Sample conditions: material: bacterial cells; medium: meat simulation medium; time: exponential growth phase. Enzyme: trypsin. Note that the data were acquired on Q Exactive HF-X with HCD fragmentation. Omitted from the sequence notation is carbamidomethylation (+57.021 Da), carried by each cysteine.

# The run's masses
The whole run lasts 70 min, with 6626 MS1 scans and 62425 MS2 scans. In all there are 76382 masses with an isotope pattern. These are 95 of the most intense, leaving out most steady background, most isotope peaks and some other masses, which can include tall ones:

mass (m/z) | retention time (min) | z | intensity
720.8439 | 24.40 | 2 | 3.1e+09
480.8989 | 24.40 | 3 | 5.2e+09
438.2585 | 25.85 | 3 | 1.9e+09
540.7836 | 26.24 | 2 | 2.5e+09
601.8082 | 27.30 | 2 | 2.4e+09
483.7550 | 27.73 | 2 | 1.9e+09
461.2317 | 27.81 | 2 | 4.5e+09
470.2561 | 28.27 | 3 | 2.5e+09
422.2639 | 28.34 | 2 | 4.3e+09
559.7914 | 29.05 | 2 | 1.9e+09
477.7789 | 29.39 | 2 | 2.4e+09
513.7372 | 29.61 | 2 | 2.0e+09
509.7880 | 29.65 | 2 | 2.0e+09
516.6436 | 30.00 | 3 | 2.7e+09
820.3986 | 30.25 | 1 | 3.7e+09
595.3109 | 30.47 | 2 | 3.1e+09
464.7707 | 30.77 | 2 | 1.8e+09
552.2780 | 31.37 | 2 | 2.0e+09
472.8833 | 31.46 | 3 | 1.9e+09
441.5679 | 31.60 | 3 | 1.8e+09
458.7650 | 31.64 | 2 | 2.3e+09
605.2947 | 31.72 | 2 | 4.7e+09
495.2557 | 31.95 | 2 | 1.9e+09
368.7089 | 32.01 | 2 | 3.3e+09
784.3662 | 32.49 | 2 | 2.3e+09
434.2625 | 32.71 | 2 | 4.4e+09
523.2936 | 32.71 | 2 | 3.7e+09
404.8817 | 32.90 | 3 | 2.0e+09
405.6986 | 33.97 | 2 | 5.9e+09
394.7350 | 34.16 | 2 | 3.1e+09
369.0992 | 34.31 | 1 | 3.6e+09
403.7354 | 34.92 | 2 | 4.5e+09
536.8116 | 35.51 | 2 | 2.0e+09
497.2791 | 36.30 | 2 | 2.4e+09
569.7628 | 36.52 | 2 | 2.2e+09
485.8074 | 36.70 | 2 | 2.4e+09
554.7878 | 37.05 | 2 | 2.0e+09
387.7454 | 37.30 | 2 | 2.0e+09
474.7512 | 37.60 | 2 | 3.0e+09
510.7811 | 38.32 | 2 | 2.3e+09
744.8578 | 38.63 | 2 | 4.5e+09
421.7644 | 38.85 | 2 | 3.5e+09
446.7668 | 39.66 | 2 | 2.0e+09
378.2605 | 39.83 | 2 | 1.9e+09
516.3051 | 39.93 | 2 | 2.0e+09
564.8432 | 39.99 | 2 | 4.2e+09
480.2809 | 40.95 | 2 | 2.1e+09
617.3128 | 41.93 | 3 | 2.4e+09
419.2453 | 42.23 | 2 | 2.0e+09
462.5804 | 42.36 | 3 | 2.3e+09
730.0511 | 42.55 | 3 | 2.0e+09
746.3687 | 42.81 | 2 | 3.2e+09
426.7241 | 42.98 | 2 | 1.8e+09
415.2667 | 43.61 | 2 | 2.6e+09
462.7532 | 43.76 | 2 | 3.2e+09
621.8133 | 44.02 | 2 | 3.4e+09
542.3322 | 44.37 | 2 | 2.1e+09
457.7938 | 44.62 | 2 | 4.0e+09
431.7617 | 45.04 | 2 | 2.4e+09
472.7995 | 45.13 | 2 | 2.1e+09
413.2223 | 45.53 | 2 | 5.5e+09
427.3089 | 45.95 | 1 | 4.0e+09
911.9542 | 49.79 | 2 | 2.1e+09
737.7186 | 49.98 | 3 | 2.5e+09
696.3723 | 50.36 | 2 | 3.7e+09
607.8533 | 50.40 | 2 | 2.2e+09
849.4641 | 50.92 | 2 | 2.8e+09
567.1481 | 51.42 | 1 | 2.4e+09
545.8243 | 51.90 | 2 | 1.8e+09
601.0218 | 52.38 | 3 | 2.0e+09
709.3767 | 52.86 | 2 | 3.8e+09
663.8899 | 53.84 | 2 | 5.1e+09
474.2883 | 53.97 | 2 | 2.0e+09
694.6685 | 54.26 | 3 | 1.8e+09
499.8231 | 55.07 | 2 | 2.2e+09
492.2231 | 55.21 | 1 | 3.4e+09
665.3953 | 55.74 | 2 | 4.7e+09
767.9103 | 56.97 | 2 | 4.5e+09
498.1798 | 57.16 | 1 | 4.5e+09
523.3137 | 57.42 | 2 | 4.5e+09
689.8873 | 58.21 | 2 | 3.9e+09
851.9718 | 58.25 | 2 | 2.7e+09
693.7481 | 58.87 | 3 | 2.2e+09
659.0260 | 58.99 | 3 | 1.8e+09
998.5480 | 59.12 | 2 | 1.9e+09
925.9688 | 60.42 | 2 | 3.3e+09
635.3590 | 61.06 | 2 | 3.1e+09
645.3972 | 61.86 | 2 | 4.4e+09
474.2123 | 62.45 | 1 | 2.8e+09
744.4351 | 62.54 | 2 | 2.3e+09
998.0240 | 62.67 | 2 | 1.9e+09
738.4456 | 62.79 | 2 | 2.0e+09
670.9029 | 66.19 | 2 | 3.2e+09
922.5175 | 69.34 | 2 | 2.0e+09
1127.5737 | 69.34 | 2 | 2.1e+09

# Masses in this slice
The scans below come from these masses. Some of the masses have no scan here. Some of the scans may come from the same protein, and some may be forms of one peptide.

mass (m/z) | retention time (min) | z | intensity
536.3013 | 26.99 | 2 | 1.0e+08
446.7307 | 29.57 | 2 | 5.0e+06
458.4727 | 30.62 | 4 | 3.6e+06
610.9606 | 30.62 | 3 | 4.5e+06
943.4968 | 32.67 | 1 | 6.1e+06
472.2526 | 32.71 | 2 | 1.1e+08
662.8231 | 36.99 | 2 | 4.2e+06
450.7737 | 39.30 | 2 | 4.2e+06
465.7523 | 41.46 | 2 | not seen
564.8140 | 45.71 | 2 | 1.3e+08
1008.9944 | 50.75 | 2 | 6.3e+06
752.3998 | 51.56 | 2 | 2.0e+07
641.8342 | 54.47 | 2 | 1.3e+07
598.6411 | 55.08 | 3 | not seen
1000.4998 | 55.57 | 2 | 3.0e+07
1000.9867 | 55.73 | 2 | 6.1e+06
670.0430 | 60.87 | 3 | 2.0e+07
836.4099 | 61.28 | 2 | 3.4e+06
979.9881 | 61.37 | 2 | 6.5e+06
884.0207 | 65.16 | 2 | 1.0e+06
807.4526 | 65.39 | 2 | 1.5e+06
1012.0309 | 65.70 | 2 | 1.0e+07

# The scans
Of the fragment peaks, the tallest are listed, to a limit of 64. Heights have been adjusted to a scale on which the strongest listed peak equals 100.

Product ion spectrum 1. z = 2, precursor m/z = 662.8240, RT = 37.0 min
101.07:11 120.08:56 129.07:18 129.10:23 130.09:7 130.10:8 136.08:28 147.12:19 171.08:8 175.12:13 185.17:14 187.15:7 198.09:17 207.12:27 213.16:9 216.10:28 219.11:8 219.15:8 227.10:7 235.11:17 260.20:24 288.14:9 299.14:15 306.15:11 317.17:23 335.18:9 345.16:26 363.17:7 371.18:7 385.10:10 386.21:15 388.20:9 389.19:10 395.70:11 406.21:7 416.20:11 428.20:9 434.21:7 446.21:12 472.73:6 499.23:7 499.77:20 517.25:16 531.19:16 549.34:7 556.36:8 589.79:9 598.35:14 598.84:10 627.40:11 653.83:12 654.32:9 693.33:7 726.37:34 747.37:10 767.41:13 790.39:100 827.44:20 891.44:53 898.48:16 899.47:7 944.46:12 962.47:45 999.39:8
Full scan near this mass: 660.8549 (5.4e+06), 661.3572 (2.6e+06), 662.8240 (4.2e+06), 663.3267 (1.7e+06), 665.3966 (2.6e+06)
Explained peaks: 147.12 [y1 +K], 260.20 [y2 +I], 693.33 [y6], 790.39 [y7 +P], 395.70 [y7++], 891.44 [y8 +T], 962.47 [y9 +A], 129.07 [b2 +GA], 216.10 [b3 +S], 363.17 [b4 +F], 434.21 [b5 +A], 129.10 [y1-H2O], 130.09 [y1-NH3], 827.44 [y8-CH4SO], 898.48 [y9-CH4SO], 944.46 [y9-H2O], 472.73 [y9-H2O++], 589.79 [y11-H2O++], 198.09 [b3-H2O], 345.16 [b4-H2O], 416.20 [b5-H2O], 517.25 [b6-H2O], 101.07 [a2], 335.18 [a4], 406.21 [a5], 654.32 [precursor-NH3++], 207.12 [int SF-CO], 219.11 [int FA], 235.11 [int SF], 288.14 [int ASF-H2O], 306.15 [int ASF], 531.19 [int PNM[+15.9949]GD], 120.08 [imm(F)]
Likeliest peptide: GASFATPNM[+15.9949]GDIK - 0.99

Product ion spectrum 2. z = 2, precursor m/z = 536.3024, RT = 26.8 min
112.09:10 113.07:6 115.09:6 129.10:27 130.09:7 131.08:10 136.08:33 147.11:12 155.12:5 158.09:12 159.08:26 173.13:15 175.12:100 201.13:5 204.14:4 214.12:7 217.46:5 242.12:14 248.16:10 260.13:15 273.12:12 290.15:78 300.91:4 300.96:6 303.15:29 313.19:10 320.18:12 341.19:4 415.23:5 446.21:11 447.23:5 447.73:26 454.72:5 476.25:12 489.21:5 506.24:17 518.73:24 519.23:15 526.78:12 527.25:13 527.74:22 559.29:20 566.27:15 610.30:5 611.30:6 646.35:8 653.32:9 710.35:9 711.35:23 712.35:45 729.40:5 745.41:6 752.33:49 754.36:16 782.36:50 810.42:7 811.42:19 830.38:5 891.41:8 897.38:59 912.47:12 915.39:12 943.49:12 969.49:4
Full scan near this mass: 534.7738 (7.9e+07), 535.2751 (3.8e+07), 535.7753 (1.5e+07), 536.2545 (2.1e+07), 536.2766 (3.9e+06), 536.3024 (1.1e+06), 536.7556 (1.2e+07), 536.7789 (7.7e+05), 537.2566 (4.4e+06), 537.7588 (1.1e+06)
Explained peaks: 175.12 [y1 +R], 559.29 [y5], 729.40 [y7 +AV], 943.49 [y9 +DV], 158.09 [y1-NH3], 712.35 [y7-NH3], 811.42 [y8-NH3], 112.09 [imm(R-NH3)]
Likeliest peptide: KDVAVPGTER - 0.90

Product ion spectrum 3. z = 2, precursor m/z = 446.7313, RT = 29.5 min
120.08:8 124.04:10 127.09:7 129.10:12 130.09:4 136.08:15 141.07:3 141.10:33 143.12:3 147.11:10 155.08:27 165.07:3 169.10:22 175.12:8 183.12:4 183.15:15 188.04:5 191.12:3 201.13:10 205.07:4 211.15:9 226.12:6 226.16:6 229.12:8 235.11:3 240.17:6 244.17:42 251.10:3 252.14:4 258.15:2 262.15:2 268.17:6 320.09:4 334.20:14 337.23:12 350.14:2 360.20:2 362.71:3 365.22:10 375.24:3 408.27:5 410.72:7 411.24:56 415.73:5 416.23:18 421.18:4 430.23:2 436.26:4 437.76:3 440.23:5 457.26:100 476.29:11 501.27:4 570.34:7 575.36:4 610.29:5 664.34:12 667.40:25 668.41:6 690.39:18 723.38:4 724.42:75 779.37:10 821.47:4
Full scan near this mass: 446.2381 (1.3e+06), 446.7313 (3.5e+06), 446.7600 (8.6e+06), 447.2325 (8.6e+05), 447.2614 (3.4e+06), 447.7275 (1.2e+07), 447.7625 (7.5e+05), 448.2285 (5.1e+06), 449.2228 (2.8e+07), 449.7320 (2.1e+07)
Explained peaks: 147.11 [y1 +K], 244.17 [y2 +P], 501.27 [y5 +AAD], 664.34 [y6 +Y], 779.37 [y7 +D], 229.12 [b2 +ID], 129.10 [y1-H2O], 130.09 [y1-NH3], 226.16 [y2-H2O], 201.13 [a2], 136.08 [imm(Y)]
Likeliest peptide: IDYAADPK - 0.99
Likely interfering peptide: GM[+15.9949]DVTLSR (2+, m/z 447.73): 175.12 [y1], 205.07 [b2], 262.15 [y2], 320.09 [b3], 375.24 [y3], 476.29 [y4], 690.39 [y6]

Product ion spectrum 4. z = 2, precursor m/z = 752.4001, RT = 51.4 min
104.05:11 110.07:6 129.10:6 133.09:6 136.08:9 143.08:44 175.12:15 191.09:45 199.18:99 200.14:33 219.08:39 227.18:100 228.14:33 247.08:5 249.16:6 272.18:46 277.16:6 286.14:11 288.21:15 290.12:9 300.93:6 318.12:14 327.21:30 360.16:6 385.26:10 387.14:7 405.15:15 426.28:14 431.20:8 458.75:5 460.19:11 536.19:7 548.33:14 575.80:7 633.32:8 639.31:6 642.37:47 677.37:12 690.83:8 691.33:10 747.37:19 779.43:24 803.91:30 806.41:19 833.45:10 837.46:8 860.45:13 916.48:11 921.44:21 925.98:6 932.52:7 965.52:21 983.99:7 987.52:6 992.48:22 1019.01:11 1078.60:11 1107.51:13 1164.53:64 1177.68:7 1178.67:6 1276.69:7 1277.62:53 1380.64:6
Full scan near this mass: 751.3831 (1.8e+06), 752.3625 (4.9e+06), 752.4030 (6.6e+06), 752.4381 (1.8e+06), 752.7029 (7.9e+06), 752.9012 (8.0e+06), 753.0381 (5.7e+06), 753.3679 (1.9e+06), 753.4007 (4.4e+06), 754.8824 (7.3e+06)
Explained peaks: 175.12 [y1 +R], 272.18 [y2 +P], 385.26 [y3 +I], 548.33 [y4 +Y], 677.37 [y5 +E], 806.41 [y6 +E], 921.44 [y7 +D], 992.48 [y8 +A], 1107.51 [y9 +D], 1164.53 [y10 +G], 1277.62 [y11 +L], 639.31 [y11++], 227.18 [b2 +IL], 199.18 [a2], 249.16 [int YI-CO], 277.16 [int YI], 286.14 [int LGD], 136.08 [imm(Y)]
Likeliest peptide: ILLGDADEEYIPR - 0.99
Likely interfering peptide: SMADMIIIDDYAHHPQEIR (3+, m/z 752.37): 219.08 [b2], 288.21 [y2], 290.12 [b3], 405.15 [b4], 536.19 [b5], 642.37 [y5], 779.43 [y6], 916.48 [y7], 987.52 [y8], 1380.64 [y11]

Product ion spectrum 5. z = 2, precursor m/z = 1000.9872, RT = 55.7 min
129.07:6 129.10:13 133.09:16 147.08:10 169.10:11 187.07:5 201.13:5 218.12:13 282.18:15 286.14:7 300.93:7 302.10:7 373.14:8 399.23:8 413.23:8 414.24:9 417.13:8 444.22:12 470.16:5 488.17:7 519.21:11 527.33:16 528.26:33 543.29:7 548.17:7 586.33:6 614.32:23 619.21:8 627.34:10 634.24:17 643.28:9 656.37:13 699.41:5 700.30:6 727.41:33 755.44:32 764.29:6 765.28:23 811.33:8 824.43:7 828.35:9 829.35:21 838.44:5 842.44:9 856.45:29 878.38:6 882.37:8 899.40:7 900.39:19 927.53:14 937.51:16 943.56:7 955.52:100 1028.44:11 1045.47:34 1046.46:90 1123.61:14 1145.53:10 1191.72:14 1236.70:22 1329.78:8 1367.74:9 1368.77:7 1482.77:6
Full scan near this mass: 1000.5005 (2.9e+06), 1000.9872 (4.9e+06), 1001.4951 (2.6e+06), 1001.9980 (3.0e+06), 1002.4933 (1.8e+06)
Explained peaks: 147.08 [y2 +GA], 218.12 [y3 +A], 519.21 [y6 +N[+0.9840]GE], 634.24 [y7 +D], 765.28 [y8 +M], 1046.46 [y11 +PAI], 1145.53 [y12 +V], 444.22 [b4], 614.32 [b6 +GL], 727.41 [b7 +I], 856.45 [b8 +E], 955.52 [b9 +V], 1123.61 [b11 +PA], 1236.70 [b12 +I], 1367.74 [b13 +M], 1482.77 [b14 +D], 129.07 [y2-H2O], 1028.44 [y11-H2O], 838.44 [b8-H2O], 937.51 [b9-H2O], 586.33 [a6], 699.41 [a7], 927.53 [a9], 169.10 [int PA], 187.07 [int GE], 282.18 [int PAI], 286.14 [int DGL], 302.10 [int N[+0.9840]GE], 373.14 [int N[+0.9840]GEA], 399.23 [int DGLI], 414.24 [int KDGL], 417.13 [int DN[+0.9840]GE], 528.26 [int PAIMD]
Likeliest peptide: AEKDGLIEVPAIMDN[+0.9840]GEAGA - 0.95

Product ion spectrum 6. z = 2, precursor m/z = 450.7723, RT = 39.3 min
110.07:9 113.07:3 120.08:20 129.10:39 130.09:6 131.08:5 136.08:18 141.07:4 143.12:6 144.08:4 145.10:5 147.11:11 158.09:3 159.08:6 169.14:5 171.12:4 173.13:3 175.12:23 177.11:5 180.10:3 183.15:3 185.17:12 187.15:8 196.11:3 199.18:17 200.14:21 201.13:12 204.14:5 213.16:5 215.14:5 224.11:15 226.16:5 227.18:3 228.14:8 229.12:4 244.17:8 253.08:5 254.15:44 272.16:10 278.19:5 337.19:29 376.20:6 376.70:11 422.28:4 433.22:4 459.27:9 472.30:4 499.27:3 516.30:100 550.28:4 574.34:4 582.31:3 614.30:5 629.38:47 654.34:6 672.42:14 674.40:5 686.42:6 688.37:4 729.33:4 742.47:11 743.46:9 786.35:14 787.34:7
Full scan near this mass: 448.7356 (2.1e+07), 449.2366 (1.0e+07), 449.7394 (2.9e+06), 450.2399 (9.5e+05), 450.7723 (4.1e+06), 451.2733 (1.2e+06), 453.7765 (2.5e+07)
Explained peaks: 175.12 [y1 +R], 459.27 [y4 +GNI], 516.30 [y5 +G], 629.38 [y6 +I], 742.47 [y7 +L], 159.08 [b2 +GT], 272.16 [b3 +L], 158.09 [y1-NH3], 499.27 [y5-NH3], 141.07 [b2-H2O], 254.15 [b3-H2O], 131.08 [a2], 244.17 [a3], 228.14 [int IGG]
Likeliest peptide: GTLIGGNIR - 0.99

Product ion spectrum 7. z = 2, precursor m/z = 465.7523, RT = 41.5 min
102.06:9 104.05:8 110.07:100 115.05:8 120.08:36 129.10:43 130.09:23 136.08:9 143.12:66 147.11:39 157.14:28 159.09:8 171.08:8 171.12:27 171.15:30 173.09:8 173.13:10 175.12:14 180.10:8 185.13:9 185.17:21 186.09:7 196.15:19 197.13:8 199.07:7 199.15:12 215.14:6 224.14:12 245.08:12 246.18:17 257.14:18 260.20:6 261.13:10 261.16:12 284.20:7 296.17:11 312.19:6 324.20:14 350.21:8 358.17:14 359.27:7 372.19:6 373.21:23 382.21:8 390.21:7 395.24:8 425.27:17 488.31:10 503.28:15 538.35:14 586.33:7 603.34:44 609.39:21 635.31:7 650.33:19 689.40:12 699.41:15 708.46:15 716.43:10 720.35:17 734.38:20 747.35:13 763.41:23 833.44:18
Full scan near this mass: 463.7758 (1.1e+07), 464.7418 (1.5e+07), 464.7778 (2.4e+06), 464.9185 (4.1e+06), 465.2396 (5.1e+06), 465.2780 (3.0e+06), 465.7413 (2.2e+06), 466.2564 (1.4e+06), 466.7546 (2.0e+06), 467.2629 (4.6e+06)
Explained peaks: -
Likeliest peptide: none found

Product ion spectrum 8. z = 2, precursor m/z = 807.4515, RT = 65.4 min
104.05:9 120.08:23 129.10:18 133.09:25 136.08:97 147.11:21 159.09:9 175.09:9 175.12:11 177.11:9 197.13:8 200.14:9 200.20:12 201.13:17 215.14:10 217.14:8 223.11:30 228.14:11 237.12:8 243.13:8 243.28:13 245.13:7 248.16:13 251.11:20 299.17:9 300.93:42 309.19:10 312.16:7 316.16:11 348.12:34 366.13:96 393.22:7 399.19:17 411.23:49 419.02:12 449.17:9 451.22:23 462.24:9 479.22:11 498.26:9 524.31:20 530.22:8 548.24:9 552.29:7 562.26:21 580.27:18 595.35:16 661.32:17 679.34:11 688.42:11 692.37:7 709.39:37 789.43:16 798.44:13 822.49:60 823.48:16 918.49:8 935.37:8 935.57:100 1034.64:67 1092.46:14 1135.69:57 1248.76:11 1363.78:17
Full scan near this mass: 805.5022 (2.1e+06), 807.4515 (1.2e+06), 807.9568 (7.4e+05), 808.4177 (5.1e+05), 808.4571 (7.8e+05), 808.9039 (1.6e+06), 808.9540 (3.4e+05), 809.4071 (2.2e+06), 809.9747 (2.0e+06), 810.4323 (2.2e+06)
Explained peaks: 147.11 [y1 +K], 248.16 [y2 +T], 411.23 [y3 +Y], 524.31 [y4 +L], 595.35 [y5 +A], 709.39 [y6 +N], 822.49 [y7 +L], 935.57 [y8 +I], 1034.64 [y9 +V], 1135.69 [y10 +T], 1248.76 [y11 +L], 1363.78 [y12 +D], 251.11 [b2 +YS], 366.13 [b3 +D], 479.22 [b4 +L], 580.27 [b5 +T], 679.34 [b6 +V], 129.10 [y1-H2O], 393.22 [y3-H2O], 692.37 [y6-NH3], 348.12 [b3-H2O], 562.26 [b5-H2O], 661.32 [b6-H2O], 223.11 [a2], 451.22 [a4], 798.44 [precursor-H2O++], 197.13 [int LT-H2O], 200.14 [int LN-CO], 201.13 [int TV], 215.14 [int LT], 228.14 [int LN], 299.17 [int LNA], 316.16 [int SDL], 136.08 [imm(Y)]
Likeliest peptide: YSDLTVILNALYTK - 0.99

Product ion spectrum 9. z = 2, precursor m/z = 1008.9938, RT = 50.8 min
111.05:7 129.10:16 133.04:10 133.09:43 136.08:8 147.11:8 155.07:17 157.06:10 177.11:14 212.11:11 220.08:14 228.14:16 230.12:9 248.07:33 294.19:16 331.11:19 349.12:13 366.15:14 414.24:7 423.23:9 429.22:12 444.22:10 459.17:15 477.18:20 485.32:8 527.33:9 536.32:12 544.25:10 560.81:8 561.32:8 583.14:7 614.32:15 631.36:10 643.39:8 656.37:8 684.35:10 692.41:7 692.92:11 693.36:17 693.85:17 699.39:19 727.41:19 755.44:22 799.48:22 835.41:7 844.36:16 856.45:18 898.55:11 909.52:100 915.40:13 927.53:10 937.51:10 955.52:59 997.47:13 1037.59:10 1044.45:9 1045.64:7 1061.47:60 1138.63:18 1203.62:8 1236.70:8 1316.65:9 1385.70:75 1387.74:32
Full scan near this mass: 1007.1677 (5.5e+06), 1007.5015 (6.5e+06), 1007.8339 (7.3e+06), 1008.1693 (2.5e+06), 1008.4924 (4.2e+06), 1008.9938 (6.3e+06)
Explained peaks: 1061.47 [y11], 444.22 [b4], 614.32 [b6 +GL], 727.41 [b7 +I], 856.45 [b8 +E], 955.52 [b9 +V], 1236.70 [b12 +PAI], 997.47 [y11-CH4SO], 1044.45 [y11-NH3], 937.51 [b9-H2O], 927.53 [a9]
Likeliest peptide: AEKDGLIEVPAIM[+15.9949]DNGEAGA isolated at M+1 - 0.90

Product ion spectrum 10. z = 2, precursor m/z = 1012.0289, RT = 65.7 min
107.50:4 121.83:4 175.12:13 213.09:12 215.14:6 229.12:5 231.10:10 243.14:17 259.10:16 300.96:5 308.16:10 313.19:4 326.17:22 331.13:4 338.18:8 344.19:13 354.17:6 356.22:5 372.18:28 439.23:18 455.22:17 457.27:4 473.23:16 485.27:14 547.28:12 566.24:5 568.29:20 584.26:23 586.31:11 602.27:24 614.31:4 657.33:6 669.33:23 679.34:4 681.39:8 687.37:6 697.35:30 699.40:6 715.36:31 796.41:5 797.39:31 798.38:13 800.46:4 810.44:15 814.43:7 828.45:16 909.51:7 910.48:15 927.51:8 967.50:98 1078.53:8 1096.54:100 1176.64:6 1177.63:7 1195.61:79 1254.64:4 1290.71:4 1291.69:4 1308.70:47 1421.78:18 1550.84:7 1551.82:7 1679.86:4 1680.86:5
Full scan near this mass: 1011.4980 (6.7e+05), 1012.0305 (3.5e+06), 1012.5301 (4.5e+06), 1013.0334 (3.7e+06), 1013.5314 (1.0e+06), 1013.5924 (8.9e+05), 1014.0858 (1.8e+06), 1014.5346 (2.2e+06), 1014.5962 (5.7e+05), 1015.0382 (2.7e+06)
Explained peaks: 175.12 [y1 +R], 338.18 [y2 +Y], 439.23 [y3 +T], 669.33 [y5 +TE], 797.39 [y6 +Q], 910.48 [y7 +I], 967.50 [y8 +G], 1096.54 [y9 +E], 1195.61 [y10 +V], 1308.70 [y11 +L], 1421.78 [y12 +L], 1550.84 [y13 +E], 1679.86 [y14 +E], 231.10 [b2 +ET], 344.19 [b3 +I], 473.23 [b4 +E], 602.27 [b5 +E], 715.36 [b6 +L], 828.45 [b7 +L], 927.51 [b8 +V], 1078.53 [y9-H2O], 213.09 [b2-H2O], 326.17 [b3-H2O], 455.22 [b4-H2O], 584.26 [b5-H2O], 697.35 [b6-H2O], 810.44 [b7-H2O], 909.51 [b8-H2O], 687.37 [a6], 215.14 [int TI], 229.12 [int VE], 243.14 [int IE], 259.10 [int EE], 354.17 [int IEE-H2O], 356.22 [int ELL], 372.18 [int IEE], 485.27 [int IEEL], 1680.86 [y14 isotope]
Likeliest peptide: ETIEELLVEGIQTETYR - 0.99

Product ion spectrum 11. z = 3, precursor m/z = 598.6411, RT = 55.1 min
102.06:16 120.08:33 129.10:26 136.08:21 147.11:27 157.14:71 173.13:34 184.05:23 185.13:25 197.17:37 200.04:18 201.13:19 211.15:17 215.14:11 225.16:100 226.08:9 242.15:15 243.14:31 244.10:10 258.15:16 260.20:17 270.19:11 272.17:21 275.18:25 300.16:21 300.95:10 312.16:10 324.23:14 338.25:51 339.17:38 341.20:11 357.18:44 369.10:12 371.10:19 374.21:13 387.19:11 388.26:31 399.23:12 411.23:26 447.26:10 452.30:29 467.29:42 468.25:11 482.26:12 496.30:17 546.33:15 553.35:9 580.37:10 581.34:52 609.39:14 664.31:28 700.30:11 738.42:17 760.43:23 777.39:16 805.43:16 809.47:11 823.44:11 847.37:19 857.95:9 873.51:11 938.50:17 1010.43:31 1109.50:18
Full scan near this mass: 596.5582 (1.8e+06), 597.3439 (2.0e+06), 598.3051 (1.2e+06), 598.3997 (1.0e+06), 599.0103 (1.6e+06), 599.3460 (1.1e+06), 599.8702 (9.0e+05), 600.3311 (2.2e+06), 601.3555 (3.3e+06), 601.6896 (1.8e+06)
Explained peaks: 147.11 [y1 +K], 341.20 [y3 +HG], 700.30 [y6 +DED], 847.37 [y7 +F], 1010.43 [y8 +Y], 1109.50 [y9 +V], 185.13 [b2 +AL], 129.10 [y1-H2O], 157.14 [a2], 102.06 [imm(E)], 120.08 [imm(F)], 136.08 [imm(Y)]
Likeliest peptide: ALSIGEIVYFDEDHGK isolated at M+1 - 0.90

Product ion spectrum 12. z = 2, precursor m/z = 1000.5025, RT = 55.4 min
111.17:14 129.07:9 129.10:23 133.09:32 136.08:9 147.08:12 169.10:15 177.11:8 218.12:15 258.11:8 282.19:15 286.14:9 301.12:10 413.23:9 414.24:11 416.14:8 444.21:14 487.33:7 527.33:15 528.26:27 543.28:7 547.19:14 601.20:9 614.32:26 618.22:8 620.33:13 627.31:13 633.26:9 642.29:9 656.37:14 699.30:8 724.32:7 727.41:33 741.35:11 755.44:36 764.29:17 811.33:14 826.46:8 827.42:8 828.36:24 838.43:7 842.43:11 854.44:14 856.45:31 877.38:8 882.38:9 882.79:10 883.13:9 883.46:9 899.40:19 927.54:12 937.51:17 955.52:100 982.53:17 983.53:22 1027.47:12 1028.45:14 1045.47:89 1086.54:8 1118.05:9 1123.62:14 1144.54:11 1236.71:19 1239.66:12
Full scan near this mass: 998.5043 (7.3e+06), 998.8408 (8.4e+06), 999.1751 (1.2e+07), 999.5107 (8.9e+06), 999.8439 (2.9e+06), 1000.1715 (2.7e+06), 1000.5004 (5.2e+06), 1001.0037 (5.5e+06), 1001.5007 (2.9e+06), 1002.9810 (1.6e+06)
Relative to scan 5, this peptide measures about 0.97 Da lighter. Shared peaks include scan 5's b6, b7, b8, b9, b11, b12, y2 and y3. Moved by the same mass: scan 5's y7 to 633.26, y11 to 1045.47, y12 to 1144.54.
Explained peaks: 147.08 [y2 +GA], 218.12 [y3 +A], 633.26 [y7], 764.29 [y8 +M], 877.38 [y9 +I], 1045.47 [y11 +PA], 1144.54 [y12 +V], 444.21 [b4], 614.32 [b6 +GL], 727.41 [b7 +I], 856.45 [b8 +E], 955.52 [b9 +V], 1123.62 [b11 +PA], 1236.71 [b12 +I], 827.42 [b16++], 129.07 [y2-H2O], 1027.47 [y11-H2O], 1028.45 [y11-NH3], 838.43 [b8-H2O], 937.51 [b9-H2O], 169.10 [int PA], 258.11 [int GEA], 282.19 [int PAI], 286.14 [int DGL], 301.12 [int NGE], 413.23 [int PAIM], 414.24 [int KDGL], 416.14 [int DNGE], 528.26 [int PAIMD]
Likeliest peptide: AEKDGLIEVPAIMDNGEAGA - 0.99

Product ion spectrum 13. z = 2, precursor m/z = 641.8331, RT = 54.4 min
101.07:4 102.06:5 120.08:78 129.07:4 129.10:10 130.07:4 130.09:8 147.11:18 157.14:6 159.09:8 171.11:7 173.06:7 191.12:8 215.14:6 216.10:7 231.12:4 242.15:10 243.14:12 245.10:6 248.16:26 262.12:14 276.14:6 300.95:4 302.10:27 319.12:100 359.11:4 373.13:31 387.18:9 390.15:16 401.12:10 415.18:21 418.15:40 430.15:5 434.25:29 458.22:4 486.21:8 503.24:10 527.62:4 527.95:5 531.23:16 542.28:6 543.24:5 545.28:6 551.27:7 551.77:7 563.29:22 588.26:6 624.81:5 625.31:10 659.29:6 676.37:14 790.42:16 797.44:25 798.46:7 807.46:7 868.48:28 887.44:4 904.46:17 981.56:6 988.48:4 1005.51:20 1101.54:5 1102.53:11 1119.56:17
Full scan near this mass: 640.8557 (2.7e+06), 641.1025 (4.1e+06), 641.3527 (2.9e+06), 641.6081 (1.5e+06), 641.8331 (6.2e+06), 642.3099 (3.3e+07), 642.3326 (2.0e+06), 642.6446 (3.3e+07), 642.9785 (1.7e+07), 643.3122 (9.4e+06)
Explained peaks: 542.28 [y4], 797.44 [y7 +GVV], 868.48 [y8 +A], 981.56 [y9 +I], 173.06 [b2 +DG], 302.10 [b3 +E], 415.18 [b4 +I], 486.21 [b5 +A], 543.24 [b6 +G], 242.15 [int IAG], 102.06 [imm(E)], 120.08 [imm(F)]
Likeliest peptide: DGEIAGVVFGYR - 0.99

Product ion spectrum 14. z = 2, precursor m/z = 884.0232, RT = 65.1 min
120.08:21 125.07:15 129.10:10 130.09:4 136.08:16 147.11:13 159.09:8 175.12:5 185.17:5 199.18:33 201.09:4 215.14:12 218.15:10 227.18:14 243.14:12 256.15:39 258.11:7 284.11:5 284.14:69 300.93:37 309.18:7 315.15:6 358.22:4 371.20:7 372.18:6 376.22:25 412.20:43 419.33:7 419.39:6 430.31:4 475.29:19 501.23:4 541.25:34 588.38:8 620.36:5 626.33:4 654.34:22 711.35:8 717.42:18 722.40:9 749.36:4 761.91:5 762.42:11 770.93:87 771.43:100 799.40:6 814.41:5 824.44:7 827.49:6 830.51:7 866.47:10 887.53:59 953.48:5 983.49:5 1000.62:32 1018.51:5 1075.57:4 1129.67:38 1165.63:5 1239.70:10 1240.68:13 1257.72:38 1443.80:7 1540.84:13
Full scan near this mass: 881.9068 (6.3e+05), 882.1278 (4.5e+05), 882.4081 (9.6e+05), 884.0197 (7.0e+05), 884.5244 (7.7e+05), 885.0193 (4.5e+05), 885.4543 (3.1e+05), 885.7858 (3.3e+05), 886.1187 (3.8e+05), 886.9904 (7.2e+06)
Explained peaks: 147.11 [y1 +K], 218.15 [y2 +A], 376.22 [y4 +GT], 475.29 [y5 +V], 588.38 [y6 +I], 717.42 [y7 +E], 830.51 [y8 +I], 887.53 [y9 +G], 1000.62 [y10 +L], 1129.67 [y11 +E], 1257.72 [y12 +Q], 1443.80 [y13 +W], 722.40 [y13++], 770.93 [y14++ +P], 227.18 [b2 +LI], 129.10 [y1-H2O], 130.09 [y1-NH3], 1240.68 [y12-NH3], 762.42 [y14-NH3++], 199.18 [a2], 215.14 [int EL-CO], 243.14 [int EL], 256.15 [int PW-CO], 258.11 [int QE], 284.14 [int PW], 315.15 [int WQ], 371.20 [int QEL], 412.20 [int PWQ], 541.25 [int PWQE], 654.34 [int PWQEL], 159.09 [imm(W)], 771.43 [y14++ isotope]
Likeliest peptide: LIPWQELGIEIVGTAK - 0.90

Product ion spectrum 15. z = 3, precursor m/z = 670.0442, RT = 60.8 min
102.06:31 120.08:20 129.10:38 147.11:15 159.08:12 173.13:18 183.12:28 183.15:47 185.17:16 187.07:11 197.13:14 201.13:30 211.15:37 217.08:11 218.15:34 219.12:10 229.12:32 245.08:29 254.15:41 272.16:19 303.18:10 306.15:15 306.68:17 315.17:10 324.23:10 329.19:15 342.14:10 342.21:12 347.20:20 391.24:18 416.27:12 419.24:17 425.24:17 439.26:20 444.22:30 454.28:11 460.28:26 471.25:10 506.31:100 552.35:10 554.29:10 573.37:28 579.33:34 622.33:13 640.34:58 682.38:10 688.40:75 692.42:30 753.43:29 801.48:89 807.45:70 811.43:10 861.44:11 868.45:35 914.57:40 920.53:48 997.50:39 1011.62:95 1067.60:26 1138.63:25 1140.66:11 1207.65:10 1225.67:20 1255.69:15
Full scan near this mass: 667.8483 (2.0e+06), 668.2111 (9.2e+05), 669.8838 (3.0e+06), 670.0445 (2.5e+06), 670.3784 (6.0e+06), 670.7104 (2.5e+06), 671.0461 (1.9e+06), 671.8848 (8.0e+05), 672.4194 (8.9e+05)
Explained peaks: 147.11 [y1 +K], 218.15 [y2 +A], 347.20 [y3 +E], 460.28 [y4 +L], 573.37 [y5 +I], 688.40 [y6 +D], 801.48 [y7 +I], 914.57 [y8 +L], 1011.62 [y9 +P], 506.31 [y9++], 1255.69 [y11 +DE], 187.07 [b2 +GE], 315.17 [b3 +K], 444.22 [b4 +E], 640.34 [b6 +PV], 753.43 [b7 +I], 868.45 [b8 +D], 997.50 [b9 +E], 1207.65 [b11 +PL], 129.10 [y1-H2O], 201.13 [y2-NH3], 329.19 [y3-H2O], 622.33 [b6-H2O], 159.08 [a2], 183.15 [int PL-CO], 197.13 [int PV], 211.15 [int PL], 217.08 [int DE-CO], 229.12 [int ID], 245.08 [int DE], 324.23 [int PLI], 342.14 [int DEP], 342.21 [int LID], 425.24 [int PVID], 439.26 [int EPVI], 454.28 [int KEPV], 471.25 [int DILE], 552.35 [int PLIDI], 554.29 [int PVIDE], 102.06 [imm(E)]
Likeliest peptide: GEKEPVIDEPLIDILEAK - 0.99
Likely interfering peptide: ISAFLDIYIQR (2+, m/z 669.88): 272.16 [b3], 303.18 [y2], 416.27 [y3], 419.24 [b4], 579.33 [y4], 692.42 [y5], 807.45 [y6], 920.53 [y7], 1067.60 [y8], 1138.63 [y9], 1225.67 [y10]

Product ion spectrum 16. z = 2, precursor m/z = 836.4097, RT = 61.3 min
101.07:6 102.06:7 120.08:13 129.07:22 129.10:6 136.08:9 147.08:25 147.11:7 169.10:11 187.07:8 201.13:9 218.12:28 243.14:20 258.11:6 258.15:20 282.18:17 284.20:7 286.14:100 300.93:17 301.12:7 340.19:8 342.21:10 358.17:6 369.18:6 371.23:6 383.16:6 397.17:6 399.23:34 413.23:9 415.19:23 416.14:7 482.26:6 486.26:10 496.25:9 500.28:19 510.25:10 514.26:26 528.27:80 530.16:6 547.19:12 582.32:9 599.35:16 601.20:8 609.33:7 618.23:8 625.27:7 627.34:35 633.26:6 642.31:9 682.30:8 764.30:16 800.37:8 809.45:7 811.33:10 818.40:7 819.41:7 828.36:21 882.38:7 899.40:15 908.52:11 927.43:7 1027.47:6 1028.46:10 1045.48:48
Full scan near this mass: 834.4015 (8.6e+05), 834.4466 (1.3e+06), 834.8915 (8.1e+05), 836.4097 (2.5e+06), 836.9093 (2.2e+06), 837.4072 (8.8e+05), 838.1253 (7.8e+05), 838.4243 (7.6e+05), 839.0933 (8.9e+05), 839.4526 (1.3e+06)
Relative to scan 12, the neutral mass is about 328.19 Da lighter. The peaks in common include that scan's y2, y3, y7, y8 and y11. Moved by the same mass: scan 12's b6 to 286.14 (b3 here), b7 to 399.23 (b4 here), b8 to 528.27 (b5 here), b9 to 627.34 (b6 here), b12 to 908.52 (b9 here).
Explained peaks: 147.08 [y2 +GA], 218.12 [y3 +A], 633.26 [y7], 764.30 [y8 +M], 1045.48 [y11 +PAI], 286.14 [b3 +DGL], 399.23 [b4 +I], 528.27 [b5 +E], 627.34 [b6 +V], 908.52 [b9 +PAI], 129.07 [y2-H2O], 1027.47 [y11-H2O], 609.33 [b6-H2O], 258.15 [a3], 371.23 [a4], 500.28 [a5], 599.35 [a6], 169.10 [int PA], 187.07 [int GE], 243.14 [int IE], 258.11 [int GEA], 282.18 [int PAI], 284.20 [int GLI], 301.12 [int NGE], 342.21 [int IEV], 413.23 [int PAIM], 416.14 [int DNGE], 102.06 [imm(E)]
Likeliest peptide: DGLIEVPAIMDNGEAGA - 0.99

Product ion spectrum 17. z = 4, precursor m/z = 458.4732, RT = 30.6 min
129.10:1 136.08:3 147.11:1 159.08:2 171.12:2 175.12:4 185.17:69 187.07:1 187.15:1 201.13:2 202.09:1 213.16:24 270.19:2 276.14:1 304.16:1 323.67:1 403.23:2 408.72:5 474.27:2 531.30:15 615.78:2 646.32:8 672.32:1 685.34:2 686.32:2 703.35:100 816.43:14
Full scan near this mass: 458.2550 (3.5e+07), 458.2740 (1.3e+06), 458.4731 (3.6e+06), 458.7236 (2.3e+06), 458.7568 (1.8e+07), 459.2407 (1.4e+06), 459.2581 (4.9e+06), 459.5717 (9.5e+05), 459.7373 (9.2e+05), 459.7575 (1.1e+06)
Explained peaks: 147.11 [y1 +K], 615.78 [y10++], 672.32 [y11++ +I], 159.08 [b2 +TG], 136.08 [imm(Y)]
Likeliest peptide: TGEVTISGHEYNHMQK - 0.90

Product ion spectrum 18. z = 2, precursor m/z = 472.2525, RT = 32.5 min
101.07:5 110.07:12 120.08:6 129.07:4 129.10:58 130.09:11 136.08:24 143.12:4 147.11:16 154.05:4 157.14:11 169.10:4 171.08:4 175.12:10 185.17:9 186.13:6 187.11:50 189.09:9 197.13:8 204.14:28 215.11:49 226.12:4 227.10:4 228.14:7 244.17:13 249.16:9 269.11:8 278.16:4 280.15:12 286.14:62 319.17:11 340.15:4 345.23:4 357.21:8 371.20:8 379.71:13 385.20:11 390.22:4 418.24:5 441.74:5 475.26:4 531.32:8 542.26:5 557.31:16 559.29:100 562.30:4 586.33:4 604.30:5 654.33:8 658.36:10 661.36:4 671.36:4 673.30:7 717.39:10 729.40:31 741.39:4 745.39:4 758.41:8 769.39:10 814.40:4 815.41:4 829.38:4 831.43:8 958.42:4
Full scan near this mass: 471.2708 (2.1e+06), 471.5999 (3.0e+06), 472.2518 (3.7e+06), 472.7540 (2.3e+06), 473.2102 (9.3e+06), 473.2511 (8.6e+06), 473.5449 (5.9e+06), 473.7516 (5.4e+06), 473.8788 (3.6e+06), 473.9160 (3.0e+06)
Against scan 2, this peptide measures about 128.10 Da lighter. The peaks in common include scan 2's y1, y5 and y7.
Explained peaks: 175.12 [y1 +R], 559.29 [y5], 280.15 [y5++], 658.36 [y6 +V], 729.40 [y7 +A], 215.11 [b2 +DV], 286.14 [b3 +A], 769.39 [b8], 542.26 [y5-NH3], 187.11 [a2], 197.13 [int VP]
Likeliest peptide: DVAVPGTER - 0.98

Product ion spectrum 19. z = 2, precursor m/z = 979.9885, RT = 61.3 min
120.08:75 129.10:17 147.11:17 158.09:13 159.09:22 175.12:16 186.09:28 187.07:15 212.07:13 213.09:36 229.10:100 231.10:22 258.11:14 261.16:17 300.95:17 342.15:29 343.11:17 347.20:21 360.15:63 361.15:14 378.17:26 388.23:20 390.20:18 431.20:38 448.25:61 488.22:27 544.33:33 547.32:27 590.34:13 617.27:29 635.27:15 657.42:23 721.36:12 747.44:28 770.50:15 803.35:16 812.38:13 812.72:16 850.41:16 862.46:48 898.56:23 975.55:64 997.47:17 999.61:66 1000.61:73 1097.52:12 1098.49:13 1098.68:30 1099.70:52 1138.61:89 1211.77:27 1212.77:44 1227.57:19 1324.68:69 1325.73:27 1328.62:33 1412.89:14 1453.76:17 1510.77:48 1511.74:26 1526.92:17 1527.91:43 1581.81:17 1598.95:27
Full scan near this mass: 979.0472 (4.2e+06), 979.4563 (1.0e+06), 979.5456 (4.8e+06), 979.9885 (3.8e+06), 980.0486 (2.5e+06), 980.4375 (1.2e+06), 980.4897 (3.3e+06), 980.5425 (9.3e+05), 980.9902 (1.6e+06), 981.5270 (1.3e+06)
Explained peaks: 147.11 [y1 +K], 347.20 [y3 +AE], 448.25 [y4 +T], 547.32 [y5 +V], 747.44 [y7 +SL], 862.46 [y8 +D], 975.55 [y9 +L], 1138.61 [y10 +Y], 1324.68 [y11 +W], 1453.76 [y12 +E], 1510.77 [y13 +G], 1581.81 [y14 +A], 231.10 [b2 +ET], 378.17 [b3 +F], 635.27 [b6 +AGE], 1097.52 [b9 +WYL], 129.10 [y1-H2O], 213.09 [b2-H2O], 360.15 [b3-H2O], 431.20 [b4-H2O], 488.22 [b5-H2O], 617.27 [b6-H2O], 803.35 [b7-H2O], 187.07 [int GE], 258.11 [int AGE], 120.08 [imm(F)], 159.09 [imm(W)]
Likeliest peptide: ETFAGEWYLDSLVTAEK - 0.99

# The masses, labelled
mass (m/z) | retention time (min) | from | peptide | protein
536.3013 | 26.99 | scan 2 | KDVAVPGTER | gatC
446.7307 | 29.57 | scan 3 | IDYAADPK | Amino acid permease (A0AAW9JV97)
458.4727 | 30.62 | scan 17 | TGEVTISGHEYNHMQK | GNAT family N-acetyltransferase (A0AAW9JZK9)
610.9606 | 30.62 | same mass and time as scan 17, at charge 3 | TGEVTISGHEYNHMQK | GNAT family N-acetyltransferase (A0AAW9JZK9)
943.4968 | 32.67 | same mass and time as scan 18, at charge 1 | DVAVPGTER | gatC
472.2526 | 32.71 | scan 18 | DVAVPGTER | gatC
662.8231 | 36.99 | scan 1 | GASFATPNM[+15.9949]GDIK | Amino acid permease (A0AAW9JV97)
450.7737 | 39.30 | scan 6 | GTLIGGNIR | LD-carboxypeptidase (A0AAW9JYW6)
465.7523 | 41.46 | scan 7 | unknown | -
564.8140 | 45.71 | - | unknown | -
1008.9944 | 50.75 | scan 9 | AEKDGLIEVPAIM[+15.9949]DNGEAGA isolated at M+1 | gatC
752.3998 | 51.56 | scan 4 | ILLGDADEEYIPR | Amino acid permease (A0AAW9JV97)
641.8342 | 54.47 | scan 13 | DGEIAGVVFGYR | GNAT family N-acetyltransferase (A0AAW9JZK9)
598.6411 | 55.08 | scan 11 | ALSIGEIVYFDEDHGK isolated at M+1 | LD-carboxypeptidase (A0AAW9JYW6)
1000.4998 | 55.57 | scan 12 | AEKDGLIEVPAIMDNGEAGA | gatC
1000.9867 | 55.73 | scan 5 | AEKDGLIEVPAIMDN[+0.9840]GEAGA | gatC
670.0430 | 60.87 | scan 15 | GEKEPVIDEPLIDILEAK | GNAT family N-acetyltransferase (A0AAW9JZK9)
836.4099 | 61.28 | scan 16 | DGLIEVPAIMDNGEAGA | gatC
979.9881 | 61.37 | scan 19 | ETFAGEWYLDSLVTAEK | GNAT family N-acetyltransferase (A0AAW9JZK9)
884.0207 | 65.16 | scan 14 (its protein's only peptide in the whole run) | LIPWQELGIEIVGTAK | Response regulator transcription factor (A0AAW9K2D2) (rests on one peptide)
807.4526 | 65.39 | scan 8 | YSDLTVILNALYTK | LD-carboxypeptidase (A0AAW9JYW6)
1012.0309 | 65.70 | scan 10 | ETIEELLVEGIQTETYR | GNAT family N-acetyltransferase (A0AAW9JZK9)

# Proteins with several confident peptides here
- Scans 1, 3 and 4: 3 peptides of Amino acid permease (RAK27_02705, A0AAW9JV97). These scans cover residues 180-192, 316-328 and 436-443 of its 478 residues.
- Scans 2, 5, 9, 12, 16 and 18: 4 peptides of Aspartyl/glutamyl-tRNA(Asn/Gln) amidotransferase subunit C (gatC, A0AAW9JYV2). These scans cover residues 64-73 and 82-101 of its 101 residues.
- Scans 6, 8 and 11: 3 peptides of LD-carboxypeptidase (RAK27_04395, A0AAW9JYW6). These scans cover residues 108-121, 176-184 and 280-295 of its 304 residues.
- Scans 10, 13, 15, 17 and 19: 5 peptides of GNAT family N-acetyltransferase (RAK27_02850, A0AAW9JZK9). These scans cover residues 35-51, 63-92, 105-121 and 170-185 of its 187 residues.